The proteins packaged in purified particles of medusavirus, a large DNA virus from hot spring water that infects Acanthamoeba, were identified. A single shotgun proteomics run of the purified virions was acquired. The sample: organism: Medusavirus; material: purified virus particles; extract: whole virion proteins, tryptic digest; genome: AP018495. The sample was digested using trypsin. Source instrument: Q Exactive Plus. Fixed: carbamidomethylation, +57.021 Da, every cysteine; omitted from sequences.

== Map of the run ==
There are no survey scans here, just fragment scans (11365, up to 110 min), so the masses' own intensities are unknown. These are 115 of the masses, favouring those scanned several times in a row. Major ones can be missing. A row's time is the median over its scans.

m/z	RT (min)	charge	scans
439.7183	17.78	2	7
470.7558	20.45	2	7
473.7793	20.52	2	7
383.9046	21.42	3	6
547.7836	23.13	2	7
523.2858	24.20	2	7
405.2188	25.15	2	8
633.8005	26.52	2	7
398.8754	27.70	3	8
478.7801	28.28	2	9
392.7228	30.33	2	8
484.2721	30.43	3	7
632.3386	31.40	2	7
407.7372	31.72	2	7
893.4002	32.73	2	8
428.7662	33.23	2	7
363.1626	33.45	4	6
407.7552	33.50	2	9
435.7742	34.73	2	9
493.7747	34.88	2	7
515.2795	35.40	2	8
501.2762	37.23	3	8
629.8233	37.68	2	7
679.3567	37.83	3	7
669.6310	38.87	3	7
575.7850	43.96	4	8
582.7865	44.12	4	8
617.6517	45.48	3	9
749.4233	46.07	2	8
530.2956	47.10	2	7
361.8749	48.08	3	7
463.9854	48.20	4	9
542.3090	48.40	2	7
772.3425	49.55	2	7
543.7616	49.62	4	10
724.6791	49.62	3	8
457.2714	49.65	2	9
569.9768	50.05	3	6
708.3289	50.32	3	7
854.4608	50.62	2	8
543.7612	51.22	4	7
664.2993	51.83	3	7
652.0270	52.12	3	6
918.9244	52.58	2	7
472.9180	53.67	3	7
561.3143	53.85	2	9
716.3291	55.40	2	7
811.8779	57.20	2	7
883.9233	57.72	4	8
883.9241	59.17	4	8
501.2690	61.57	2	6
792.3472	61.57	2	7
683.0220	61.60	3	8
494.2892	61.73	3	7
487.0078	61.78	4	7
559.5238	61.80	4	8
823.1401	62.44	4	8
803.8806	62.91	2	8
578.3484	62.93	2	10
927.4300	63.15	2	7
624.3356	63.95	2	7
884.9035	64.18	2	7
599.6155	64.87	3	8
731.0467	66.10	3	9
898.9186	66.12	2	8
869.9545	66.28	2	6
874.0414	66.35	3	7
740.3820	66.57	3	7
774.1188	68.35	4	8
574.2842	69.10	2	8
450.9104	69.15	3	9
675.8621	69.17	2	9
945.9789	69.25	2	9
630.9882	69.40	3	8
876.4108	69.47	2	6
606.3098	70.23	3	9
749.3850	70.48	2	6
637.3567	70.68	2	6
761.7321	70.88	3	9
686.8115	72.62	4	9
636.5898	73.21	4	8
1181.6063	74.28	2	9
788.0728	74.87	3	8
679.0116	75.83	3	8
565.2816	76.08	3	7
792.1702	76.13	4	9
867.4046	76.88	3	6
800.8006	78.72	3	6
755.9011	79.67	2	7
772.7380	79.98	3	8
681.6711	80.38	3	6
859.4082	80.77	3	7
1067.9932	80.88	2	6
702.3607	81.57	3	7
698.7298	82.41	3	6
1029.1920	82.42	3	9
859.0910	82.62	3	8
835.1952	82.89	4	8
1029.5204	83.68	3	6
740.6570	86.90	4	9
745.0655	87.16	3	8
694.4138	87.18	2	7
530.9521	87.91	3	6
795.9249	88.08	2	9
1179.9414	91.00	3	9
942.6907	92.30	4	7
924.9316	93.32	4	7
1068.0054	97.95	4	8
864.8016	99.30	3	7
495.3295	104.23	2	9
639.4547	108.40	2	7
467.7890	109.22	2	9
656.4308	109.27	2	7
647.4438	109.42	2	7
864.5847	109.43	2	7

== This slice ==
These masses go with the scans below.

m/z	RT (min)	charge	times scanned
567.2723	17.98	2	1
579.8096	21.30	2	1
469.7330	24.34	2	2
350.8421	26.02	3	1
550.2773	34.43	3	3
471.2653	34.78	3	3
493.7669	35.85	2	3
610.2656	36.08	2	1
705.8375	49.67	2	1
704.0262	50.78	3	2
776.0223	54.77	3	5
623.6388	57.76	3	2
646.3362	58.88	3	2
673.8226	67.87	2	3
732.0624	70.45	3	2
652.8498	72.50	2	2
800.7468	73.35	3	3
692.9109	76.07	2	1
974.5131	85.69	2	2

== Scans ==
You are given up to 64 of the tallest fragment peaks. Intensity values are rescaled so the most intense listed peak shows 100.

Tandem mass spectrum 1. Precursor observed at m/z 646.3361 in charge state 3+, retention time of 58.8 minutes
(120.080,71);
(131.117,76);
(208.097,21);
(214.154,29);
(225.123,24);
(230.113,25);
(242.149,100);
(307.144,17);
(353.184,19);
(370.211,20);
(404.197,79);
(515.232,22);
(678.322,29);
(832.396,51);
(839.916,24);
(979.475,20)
Ion assignments:
m/z 307.14: y2
m/z 404.20: y3
m/z 832.40: y7
m/z 979.48: y8
m/z 678.32: y11(2+)
m/z 242.15: b2
m/z 370.21: b3
m/z 515.23: y4-18
m/z 839.92: y14-17(2+)
m/z 225.12: b2-17
m/z 353.18: b3-17
m/z 214.15: a2
m/z 230.11: TQ internal
m/z 120.08: immonium F
Possible peptides:
1. IQQLVTQFFNGKEPCK | 90%

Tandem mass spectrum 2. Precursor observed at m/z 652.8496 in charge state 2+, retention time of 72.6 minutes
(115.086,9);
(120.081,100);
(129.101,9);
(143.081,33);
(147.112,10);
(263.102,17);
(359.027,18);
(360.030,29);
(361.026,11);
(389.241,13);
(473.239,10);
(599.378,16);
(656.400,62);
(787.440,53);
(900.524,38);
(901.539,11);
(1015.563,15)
Ion assignments:
m/z 147.11: y1
m/z 389.24: y3
m/z 599.38: y5
m/z 656.40: y6
m/z 787.44: y7
m/z 900.52: y8
m/z 143.08: b2
m/z 115.09: a2
m/z 263.10: FD internal
m/z 120.08: immonium F
Possible peptides:
1. AAFDLMGPIIEK | 99%

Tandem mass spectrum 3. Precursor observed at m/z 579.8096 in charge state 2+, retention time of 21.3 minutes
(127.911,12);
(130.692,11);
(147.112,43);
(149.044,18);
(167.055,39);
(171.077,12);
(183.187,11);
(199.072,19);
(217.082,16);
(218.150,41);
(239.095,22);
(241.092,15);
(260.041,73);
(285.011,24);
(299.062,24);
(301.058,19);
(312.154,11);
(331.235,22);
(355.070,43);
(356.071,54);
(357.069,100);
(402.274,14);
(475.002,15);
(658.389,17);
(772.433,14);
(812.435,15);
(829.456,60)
Ion assignments:
m/z 147.11: y1
m/z 218.15: y2
m/z 331.24: y3
m/z 402.27: y4
m/z 658.39: y6
m/z 772.43: y7
m/z 829.46: y8
m/z 217.08: b2
m/z 812.44: y8-17
m/z 199.07: b2-18
m/z 312.15: b3-18
Possible peptides:
1. ESLGNQQALAK | 99%

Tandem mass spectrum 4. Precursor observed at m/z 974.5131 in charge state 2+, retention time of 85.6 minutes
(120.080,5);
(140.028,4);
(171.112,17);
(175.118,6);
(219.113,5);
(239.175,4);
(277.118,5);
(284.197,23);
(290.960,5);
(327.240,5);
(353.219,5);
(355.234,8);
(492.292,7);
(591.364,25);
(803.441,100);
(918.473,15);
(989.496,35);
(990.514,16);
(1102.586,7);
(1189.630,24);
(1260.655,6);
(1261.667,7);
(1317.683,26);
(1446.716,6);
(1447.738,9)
Ion assignments:
m/z 175.12: y1
m/z 492.29: y4
m/z 591.36: y5
m/z 803.44: y7
m/z 918.47: y8
m/z 989.50: y9
m/z 1102.59: y10
m/z 1189.63: y11
m/z 1260.66: y12
m/z 1317.68: y13
m/z 1446.72: y14
m/z 171.11: b2
m/z 284.20: b3
m/z 355.23: b4
m/z 327.24: a4
m/z 219.11: AF internal
m/z 277.12: FE internal
m/z 120.08: immonium F
m/z 1261.67: y12+i
Possible peptides:
1. VALAFEGASLADPDVFAVR | 99%

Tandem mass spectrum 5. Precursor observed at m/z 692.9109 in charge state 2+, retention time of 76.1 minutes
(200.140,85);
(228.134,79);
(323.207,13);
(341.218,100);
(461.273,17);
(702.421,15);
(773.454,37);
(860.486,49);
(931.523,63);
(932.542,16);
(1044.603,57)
Ion assignments:
m/z 461.27: y5
m/z 702.42: y8
m/z 773.45: y9
m/z 860.49: y10
m/z 931.52: y11
m/z 1044.60: y12
m/z 228.13: b2
m/z 341.22: b3
m/z 323.21: b3-18
m/z 200.14: a2
Possible peptides:
1. NLLLASAAAVAAATK | 99%

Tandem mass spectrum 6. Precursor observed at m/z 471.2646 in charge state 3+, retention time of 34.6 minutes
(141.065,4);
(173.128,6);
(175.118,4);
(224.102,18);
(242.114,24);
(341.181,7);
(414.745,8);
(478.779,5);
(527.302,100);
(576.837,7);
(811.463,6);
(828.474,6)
Ion assignments:
m/z 175.12: y1
m/z 828.47: y7
m/z 414.75: y7(2+)
m/z 478.78: y8(2+)
m/z 527.30: y9(2+)
m/z 576.84: y10(2+)
m/z 811.46: y7-17
m/z 141.07: b2-18
m/z 242.11: b3-18
m/z 341.18: b4-18
Possible peptides:
1. GTTVPQGPFVRPR | 90%

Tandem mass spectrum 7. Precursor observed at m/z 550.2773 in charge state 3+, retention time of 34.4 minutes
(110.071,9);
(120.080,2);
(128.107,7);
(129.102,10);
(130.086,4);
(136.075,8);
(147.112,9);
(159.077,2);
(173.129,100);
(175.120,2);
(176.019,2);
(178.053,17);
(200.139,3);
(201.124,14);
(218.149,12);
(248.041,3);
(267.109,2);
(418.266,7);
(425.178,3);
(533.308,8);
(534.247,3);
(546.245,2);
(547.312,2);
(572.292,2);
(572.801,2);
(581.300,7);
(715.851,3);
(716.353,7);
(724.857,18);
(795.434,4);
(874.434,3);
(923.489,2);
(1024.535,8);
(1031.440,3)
Ion assignments:
m/z 147.11: y1
m/z 218.15: y2
m/z 418.27: y4
m/z 547.31: y5
m/z 795.43: y7
m/z 923.49: y8
m/z 1024.54: y9
m/z 581.30: y10(2+)
m/z 724.86: y13(2+)
m/z 201.12: b2
m/z 716.35: b13(2+)
m/z 129.10: y1-18
m/z 130.09: y1-17
m/z 200.14: y2-18
m/z 572.29: y10-18(2+)
m/z 715.85: y13-18(2+)
m/z 173.13: a2
m/z 159.08: SA internal
m/z 267.11: EH internal
m/z 425.18: SAEH internal
m/z 110.07: immonium H
m/z 120.08: immonium F
Possible peptides:
1. TVSAEHTQTFESLAK | 99%

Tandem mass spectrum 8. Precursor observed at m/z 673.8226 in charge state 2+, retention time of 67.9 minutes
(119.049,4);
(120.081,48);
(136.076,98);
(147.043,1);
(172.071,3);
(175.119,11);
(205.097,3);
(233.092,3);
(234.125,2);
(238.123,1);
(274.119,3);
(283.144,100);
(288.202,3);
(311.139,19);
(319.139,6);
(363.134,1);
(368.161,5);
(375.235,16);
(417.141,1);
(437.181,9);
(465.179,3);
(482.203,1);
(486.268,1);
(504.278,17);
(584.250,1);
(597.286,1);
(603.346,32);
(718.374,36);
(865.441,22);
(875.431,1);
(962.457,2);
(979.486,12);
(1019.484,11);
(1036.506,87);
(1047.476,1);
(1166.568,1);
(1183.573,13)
Ion assignments:
m/z 175.12: y1
m/z 288.20: y2
m/z 375.24: y3
m/z 504.28: y4
m/z 603.35: y5
m/z 718.37: y6
m/z 865.44: y7
m/z 979.49: y8
m/z 1036.51: y9
m/z 1183.57: y10
m/z 311.14: b2
m/z 368.16: b3
m/z 482.20: b4
m/z 486.27: y4-18
m/z 962.46: y8-17
m/z 1019.48: y9-17
m/z 465.18: b4-17
m/z 283.14: a2
m/z 172.07: GN internal
m/z 205.10: FG internal
m/z 319.14: FGN internal
m/z 120.08: immonium F
m/z 136.08: immonium Y
Possible peptides:
1. YFGNFDVESLR | 99%

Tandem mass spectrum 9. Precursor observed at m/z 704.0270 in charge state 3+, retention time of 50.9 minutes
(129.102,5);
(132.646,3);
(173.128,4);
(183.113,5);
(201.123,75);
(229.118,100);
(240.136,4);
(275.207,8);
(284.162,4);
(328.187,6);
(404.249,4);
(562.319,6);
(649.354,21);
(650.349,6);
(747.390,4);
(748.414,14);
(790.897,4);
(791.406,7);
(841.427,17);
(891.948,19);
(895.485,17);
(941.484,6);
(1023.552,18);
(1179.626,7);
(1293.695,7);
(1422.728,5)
Ion assignments:
m/z 275.21: y2
m/z 404.25: y3
m/z 562.32: y5
m/z 649.35: y6
m/z 748.41: y7
m/z 895.49: y8
m/z 1023.55: y9
m/z 1179.63: y11
m/z 1293.70: y12
m/z 1422.73: y13
m/z 747.39: y14(2+)
m/z 790.90: y15(2+)
m/z 841.43: y16(2+)
m/z 891.95: y17(2+)
m/z 941.48: y18(2+)
m/z 229.12: b2
m/z 328.19: b3
m/z 129.10: y1-18
m/z 201.12: a2
m/z 791.41: y15(2+)+i
Possible peptides:
1. VEVTTSAENGVQFVSSAEKK | 99%

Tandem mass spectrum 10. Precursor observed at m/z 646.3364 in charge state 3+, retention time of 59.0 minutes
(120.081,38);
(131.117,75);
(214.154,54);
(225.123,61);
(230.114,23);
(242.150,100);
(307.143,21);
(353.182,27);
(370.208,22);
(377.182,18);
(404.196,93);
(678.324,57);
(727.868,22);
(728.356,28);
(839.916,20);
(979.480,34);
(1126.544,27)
The same precursor as scan 1 and at about the same time. The peaks in common include that scan's b2, b3, y2, y3 and y11(2+).
Ion assignments:
m/z 307.14: y2
m/z 404.20: y3
m/z 1126.54: y9
m/z 678.32: y11(2+)
m/z 242.15: b2
m/z 370.21: b3
m/z 839.92: y14-17(2+)
m/z 225.12: b2-17
m/z 353.18: b3-17
m/z 214.15: a2
m/z 230.11: TQ internal
m/z 377.18: TQF internal
m/z 120.08: immonium F
Possible peptides:
1. IQQLVTQFFNGKEPCK | 99%

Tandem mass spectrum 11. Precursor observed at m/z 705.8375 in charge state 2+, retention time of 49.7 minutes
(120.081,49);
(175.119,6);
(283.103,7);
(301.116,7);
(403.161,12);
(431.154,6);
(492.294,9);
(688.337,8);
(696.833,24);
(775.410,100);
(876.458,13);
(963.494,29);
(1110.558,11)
Ion assignments:
m/z 175.12: y1
m/z 492.29: y4
m/z 775.41: y7
m/z 876.46: y8
m/z 963.49: y9
m/z 1110.56: y10
m/z 301.12: b3
m/z 283.10: b3-18
m/z 431.15: b4-17
m/z 696.83: p-18(2+)
m/z 120.08: immonium F
Possible peptides:
1. QGDFSTPGEFVAR | 99%

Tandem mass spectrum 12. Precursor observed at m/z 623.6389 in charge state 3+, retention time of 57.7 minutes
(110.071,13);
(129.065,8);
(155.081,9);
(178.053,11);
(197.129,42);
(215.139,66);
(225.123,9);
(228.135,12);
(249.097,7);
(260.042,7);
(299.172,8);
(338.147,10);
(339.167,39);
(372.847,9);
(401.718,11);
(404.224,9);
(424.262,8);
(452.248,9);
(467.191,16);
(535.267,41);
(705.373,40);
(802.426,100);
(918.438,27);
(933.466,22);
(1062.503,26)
Ion assignments:
m/z 404.22: y3
m/z 535.27: y4
m/z 705.37: y6
m/z 802.43: y7
m/z 401.72: y7(2+)
m/z 933.47: y8
m/z 1062.50: y9
m/z 225.12: b2-18
m/z 339.17: b3-18
m/z 452.25: b4-18
m/z 918.44: b8-18
m/z 215.14: a2
m/z 155.08: PG internal
m/z 228.14: IN internal
m/z 299.17: NLA internal
m/z 338.15: AEH internal
m/z 467.19: AEHE internal
m/z 110.07: immonium H
Possible peptides:
1. EINLAEHEMPGLMQTR | 90%

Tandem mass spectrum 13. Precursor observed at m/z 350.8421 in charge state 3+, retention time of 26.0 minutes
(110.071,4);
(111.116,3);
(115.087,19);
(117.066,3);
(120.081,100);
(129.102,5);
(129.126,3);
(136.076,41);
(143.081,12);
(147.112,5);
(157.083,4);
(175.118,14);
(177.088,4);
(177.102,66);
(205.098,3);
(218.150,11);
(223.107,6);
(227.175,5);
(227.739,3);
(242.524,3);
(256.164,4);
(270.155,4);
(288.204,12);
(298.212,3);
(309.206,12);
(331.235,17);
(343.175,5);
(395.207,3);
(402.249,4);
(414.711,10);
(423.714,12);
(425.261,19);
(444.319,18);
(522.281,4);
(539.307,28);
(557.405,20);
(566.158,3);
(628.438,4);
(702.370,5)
Ion assignments:
m/z 175.12: y1
m/z 288.20: y2
m/z 425.26: y3
m/z 539.31: y4
m/z 270.16: y4(2+)
m/z 702.37: y5
m/z 395.21: y6(2+)
m/z 423.71: y7(2+)
m/z 205.10: b2
m/z 522.28: y4-17
m/z 343.18: y5-17(2+)
m/z 414.71: y7-18(2+)
m/z 177.10: a2
m/z 110.07: immonium H
m/z 120.08: immonium F
m/z 136.08: immonium Y
Possible peptides:
1. GFGSYNHLR | 99%

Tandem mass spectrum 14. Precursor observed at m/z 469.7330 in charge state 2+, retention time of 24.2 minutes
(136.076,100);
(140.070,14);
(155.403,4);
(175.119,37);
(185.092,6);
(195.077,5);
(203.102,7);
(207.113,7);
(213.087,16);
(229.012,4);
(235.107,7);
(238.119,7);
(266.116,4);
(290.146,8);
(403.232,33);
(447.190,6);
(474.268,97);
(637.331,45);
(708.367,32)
Ion assignments:
m/z 175.12: y1
m/z 290.15: y2
m/z 403.23: y3
m/z 474.27: y4
m/z 637.33: y5
m/z 708.37: y6
m/z 213.09: b2-18
m/z 447.19: b4-18
m/z 203.10: a2
m/z 207.11: AY-28 internal
m/z 235.11: AY internal
m/z 136.08: immonium Y
Possible peptides:
1. ETAYALDR | 99%

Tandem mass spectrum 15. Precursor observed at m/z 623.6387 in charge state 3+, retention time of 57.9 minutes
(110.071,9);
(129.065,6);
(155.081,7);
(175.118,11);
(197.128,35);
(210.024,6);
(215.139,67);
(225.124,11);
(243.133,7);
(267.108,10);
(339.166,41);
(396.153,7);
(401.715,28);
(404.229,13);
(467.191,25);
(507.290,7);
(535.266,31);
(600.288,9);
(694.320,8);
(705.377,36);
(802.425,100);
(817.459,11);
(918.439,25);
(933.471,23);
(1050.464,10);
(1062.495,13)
The same precursor as scan 12 and at about the same time. Shared peaks include that scan's y3, y4, y6, y7, y7(2+), y8 and y9.
Ion assignments:
m/z 175.12: y1
m/z 404.23: y3
m/z 535.27: y4
m/z 705.38: y6
m/z 802.43: y7
m/z 401.72: y7(2+)
m/z 933.47: y8
m/z 1062.50: y9
m/z 600.29: y10(2+)
m/z 243.13: b2
m/z 225.12: b2-18
m/z 339.17: b3-18
m/z 918.44: b8-18
m/z 1050.46: b9-17
m/z 215.14: a2
m/z 155.08: PG internal
m/z 267.11: EH internal
m/z 396.15: EHE internal
m/z 467.19: AEHE internal
m/z 110.07: immonium H
Possible peptides:
1. EINLAEHEMPGLMQTR | 99%

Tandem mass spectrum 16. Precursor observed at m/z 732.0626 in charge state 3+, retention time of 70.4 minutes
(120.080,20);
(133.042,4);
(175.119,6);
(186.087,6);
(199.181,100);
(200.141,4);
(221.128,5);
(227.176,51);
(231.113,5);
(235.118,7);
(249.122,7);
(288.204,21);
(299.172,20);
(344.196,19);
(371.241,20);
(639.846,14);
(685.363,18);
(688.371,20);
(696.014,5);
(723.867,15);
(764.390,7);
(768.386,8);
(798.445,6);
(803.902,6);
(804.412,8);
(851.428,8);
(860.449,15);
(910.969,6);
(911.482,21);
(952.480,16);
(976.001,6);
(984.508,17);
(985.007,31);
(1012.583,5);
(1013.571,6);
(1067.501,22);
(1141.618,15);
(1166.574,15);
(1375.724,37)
Ion assignments:
m/z 175.12: y1
m/z 371.24: y3
m/z 685.36: y6
m/z 798.45: y7
m/z 1012.58: y9
m/z 1141.62: y10
m/z 639.85: y11(2+)
m/z 1375.72: y12
m/z 688.37: y12(2+)
m/z 768.39: y13(2+)
m/z 803.90: y14(2+)
m/z 860.45: y15(2+)
m/z 910.97: y16(2+)
m/z 984.51: y17(2+)
m/z 227.18: b2
m/z 851.43: y15-18(2+)
m/z 976.00: y17-17(2+)
m/z 952.48: b17-17(2+)
m/z 199.18: a2
m/z 186.09: NA internal
m/z 221.13: FT-28 internal
m/z 231.11: FT-18 internal
m/z 235.12: PH internal
m/z 249.12: FT internal
m/z 299.17: INA internal
m/z 120.08: immonium F
m/z 133.04: immonium C(cam)
m/z 985.01: y17(2+)+i
Possible peptides:
1. LIFTLACPHETLINAEPVR | 99%

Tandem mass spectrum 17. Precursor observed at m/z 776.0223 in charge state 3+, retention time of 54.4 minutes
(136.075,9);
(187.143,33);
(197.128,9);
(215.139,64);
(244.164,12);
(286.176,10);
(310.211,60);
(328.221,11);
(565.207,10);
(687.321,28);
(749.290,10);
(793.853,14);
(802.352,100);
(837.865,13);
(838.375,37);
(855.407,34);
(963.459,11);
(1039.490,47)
Ion assignments: nothing assigned
Possible peptides: not identified

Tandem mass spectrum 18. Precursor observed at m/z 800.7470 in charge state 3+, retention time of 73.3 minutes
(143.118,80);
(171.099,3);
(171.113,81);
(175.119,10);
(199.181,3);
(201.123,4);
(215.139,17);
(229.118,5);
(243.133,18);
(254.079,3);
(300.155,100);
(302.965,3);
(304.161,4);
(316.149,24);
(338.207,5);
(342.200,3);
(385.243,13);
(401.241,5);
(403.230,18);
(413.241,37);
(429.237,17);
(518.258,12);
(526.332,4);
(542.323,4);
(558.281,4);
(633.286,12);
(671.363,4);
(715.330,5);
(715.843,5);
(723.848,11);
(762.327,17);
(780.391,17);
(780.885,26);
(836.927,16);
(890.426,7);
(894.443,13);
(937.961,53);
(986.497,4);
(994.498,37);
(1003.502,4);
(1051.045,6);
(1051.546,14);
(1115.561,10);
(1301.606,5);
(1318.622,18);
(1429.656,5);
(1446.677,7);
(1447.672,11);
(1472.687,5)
Ion assignments:
m/z 175.12: y1
m/z 304.16: y2
m/z 403.23: y3
m/z 518.26: y4
m/z 633.29: y5
m/z 762.33: y6
m/z 890.43: y7
m/z 1003.50: y8
m/z 1318.62: y11
m/z 1446.68: y12
m/z 723.85: y12(2+)
m/z 780.39: y13(2+)
m/z 836.93: y14(2+)
m/z 894.44: y15(2+)
m/z 937.96: y16(2+)
m/z 994.50: y17(2+)
m/z 1051.05: y18(2+)
m/z 1115.56: y19(2+)
m/z 171.11: b2
m/z 300.16: b3
m/z 413.24: b4
m/z 1301.61: y11-17
m/z 1429.66: y12-17
m/z 715.33: y12-17(2+)
m/z 143.12: a2
m/z 385.24: a4
m/z 201.12: IS internal
m/z 215.14: EI-28 internal
m/z 229.12: VE internal
m/z 243.13: EI internal
m/z 316.15: ISD internal
m/z 342.20: VEI internal
m/z 429.24: IISD internal
m/z 1051.55: y18(2+)+i
m/z 1447.67: y12+i
Possible peptides:
1. AVEIISDIIQNSNLKEDDVER | 99%

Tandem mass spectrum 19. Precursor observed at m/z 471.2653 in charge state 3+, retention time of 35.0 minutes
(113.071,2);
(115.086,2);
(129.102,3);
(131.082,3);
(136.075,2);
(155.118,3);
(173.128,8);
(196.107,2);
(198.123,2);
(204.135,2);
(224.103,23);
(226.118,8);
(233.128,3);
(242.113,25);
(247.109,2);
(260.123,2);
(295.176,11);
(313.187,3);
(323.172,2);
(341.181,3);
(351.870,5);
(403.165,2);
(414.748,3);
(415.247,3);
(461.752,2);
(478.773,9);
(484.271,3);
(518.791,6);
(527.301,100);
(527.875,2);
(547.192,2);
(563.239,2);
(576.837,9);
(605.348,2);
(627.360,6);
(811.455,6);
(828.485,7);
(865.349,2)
Same precursor as scan 6 and at about the same time. Recurring here: that scan's y7, y7(2+), y8(2+), y9(2+) and y10(2+).
Ion assignments:
m/z 828.49: y7
m/z 414.75: y7(2+)
m/z 478.77: y8(2+)
m/z 527.30: y9(2+)
m/z 576.84: y10(2+)
m/z 627.36: y11(2+)
m/z 260.12: b3
m/z 811.46: y7-17
m/z 518.79: y9-17(2+)
m/z 242.11: b3-18
m/z 341.18: b4-18
m/z 131.08: a2
m/z 198.12: PQ-28 internal
m/z 226.12: PQ internal
Possible peptides:
1. GTTVPQGPFVRPR | 90%

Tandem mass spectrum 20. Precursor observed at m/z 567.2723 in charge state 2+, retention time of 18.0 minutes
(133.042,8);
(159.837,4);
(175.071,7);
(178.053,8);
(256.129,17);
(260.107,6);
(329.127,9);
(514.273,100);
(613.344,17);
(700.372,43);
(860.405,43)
Ion assignments:
m/z 514.27: y5
m/z 613.34: y6
m/z 700.37: y7
m/z 860.41: y8
m/z 175.07: b2
m/z 256.13: b3-18
m/z 260.11: VC internal
m/z 133.04: immonium C(cam)
Possible peptides:
1. SSVCSVPNAGR | 99%

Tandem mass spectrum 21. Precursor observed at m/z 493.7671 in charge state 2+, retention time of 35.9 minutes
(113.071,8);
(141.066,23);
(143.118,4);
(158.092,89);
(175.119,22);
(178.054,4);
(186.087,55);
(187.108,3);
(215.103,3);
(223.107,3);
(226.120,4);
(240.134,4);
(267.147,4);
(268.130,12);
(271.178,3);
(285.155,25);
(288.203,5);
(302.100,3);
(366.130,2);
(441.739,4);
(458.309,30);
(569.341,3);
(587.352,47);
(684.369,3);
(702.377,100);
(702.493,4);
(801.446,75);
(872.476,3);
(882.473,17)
Ion assignments:
m/z 175.12: y1
m/z 288.20: y2
m/z 458.31: y4
m/z 587.35: y5
m/z 702.38: y6
m/z 801.45: y7
m/z 872.48: y8
m/z 186.09: b2
m/z 285.16: b3
m/z 271.18: y2-17
m/z 569.34: y5-18
m/z 684.37: y6-18
m/z 267.15: b3-18
m/z 268.13: b3-17
m/z 158.09: a2
m/z 187.11: VD-28 internal
m/z 215.10: VD internal
m/z 302.10: DEG internal
Possible peptides:
1. NAVDEGILR | 99%

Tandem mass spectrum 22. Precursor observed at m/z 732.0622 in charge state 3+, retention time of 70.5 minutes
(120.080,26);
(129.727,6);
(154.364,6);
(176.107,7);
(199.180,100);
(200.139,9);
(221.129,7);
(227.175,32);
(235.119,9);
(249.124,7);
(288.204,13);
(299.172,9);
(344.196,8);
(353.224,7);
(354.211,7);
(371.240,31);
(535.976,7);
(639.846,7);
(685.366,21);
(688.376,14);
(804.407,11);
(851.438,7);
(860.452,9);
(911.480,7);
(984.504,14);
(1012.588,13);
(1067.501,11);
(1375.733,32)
The same precursor as scan 16 and at about the same time. Shared peaks include that scan's y3, y6, y9, y11(2+), y12, y12(2+), y15(2+) and y17(2+).
Ion assignments:
m/z 371.24: y3
m/z 685.37: y6
m/z 1012.59: y9
m/z 639.85: y11(2+)
m/z 1375.73: y12
m/z 688.38: y12(2+)
m/z 860.45: y15(2+)
m/z 984.50: y17(2+)
m/z 227.18: b2
m/z 354.21: y3-17
m/z 851.44: y15-18(2+)
m/z 199.18: a2
m/z 221.13: FT-28 internal
m/z 235.12: PH internal
m/z 249.12: FT internal
m/z 299.17: INA internal
m/z 120.08: immonium F
Possible peptides:
1. LIFTLACPHETLINAEPVR | 90%

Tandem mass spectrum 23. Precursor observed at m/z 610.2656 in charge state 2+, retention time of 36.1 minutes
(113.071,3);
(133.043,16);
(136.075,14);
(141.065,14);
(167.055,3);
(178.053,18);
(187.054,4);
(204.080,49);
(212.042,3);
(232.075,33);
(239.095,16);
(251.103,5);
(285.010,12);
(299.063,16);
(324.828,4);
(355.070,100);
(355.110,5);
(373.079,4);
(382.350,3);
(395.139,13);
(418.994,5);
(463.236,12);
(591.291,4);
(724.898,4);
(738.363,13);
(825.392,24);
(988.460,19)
Ion assignments:
m/z 463.24: y4
m/z 591.29: y5
m/z 738.36: y6
m/z 825.39: y7
m/z 988.46: y8
m/z 232.08: b2
m/z 395.14: b3
m/z 133.04: a1
m/z 204.08: a2
m/z 251.10: YS internal
m/z 136.08: immonium Y
Possible peptides:
1. CAYSFQGCVK | 99%

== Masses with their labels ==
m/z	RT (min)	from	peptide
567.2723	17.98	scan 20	SSVCSVPNAGR
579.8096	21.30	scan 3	ESLGNQQALAK
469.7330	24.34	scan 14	ETAYALDR
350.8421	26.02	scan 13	GFGSYNHLR
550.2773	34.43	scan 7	TVSAEHTQTFESLAK
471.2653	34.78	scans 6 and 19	GTTVPQGPFVRPR
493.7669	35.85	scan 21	NAVDEGILR
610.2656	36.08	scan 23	CAYSFQGCVK
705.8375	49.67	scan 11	QGDFSTPGEFVAR
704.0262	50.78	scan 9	VEVTTSAENGVQFVSSAEKK
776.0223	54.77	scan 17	unknown
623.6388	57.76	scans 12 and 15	EINLAEHEMPGLMQTR
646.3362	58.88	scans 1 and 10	IQQLVTQFFNGKEPCK
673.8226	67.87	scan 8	YFGNFDVESLR
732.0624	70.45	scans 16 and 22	LIFTLACPHETLINAEPVR
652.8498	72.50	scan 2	AAFDLMGPIIEK
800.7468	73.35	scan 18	AVEIISDIIQNSNLKEDDVER
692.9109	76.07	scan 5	NLLLASAAAVAAATK
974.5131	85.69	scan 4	VALAFEGASLADPDVFAVR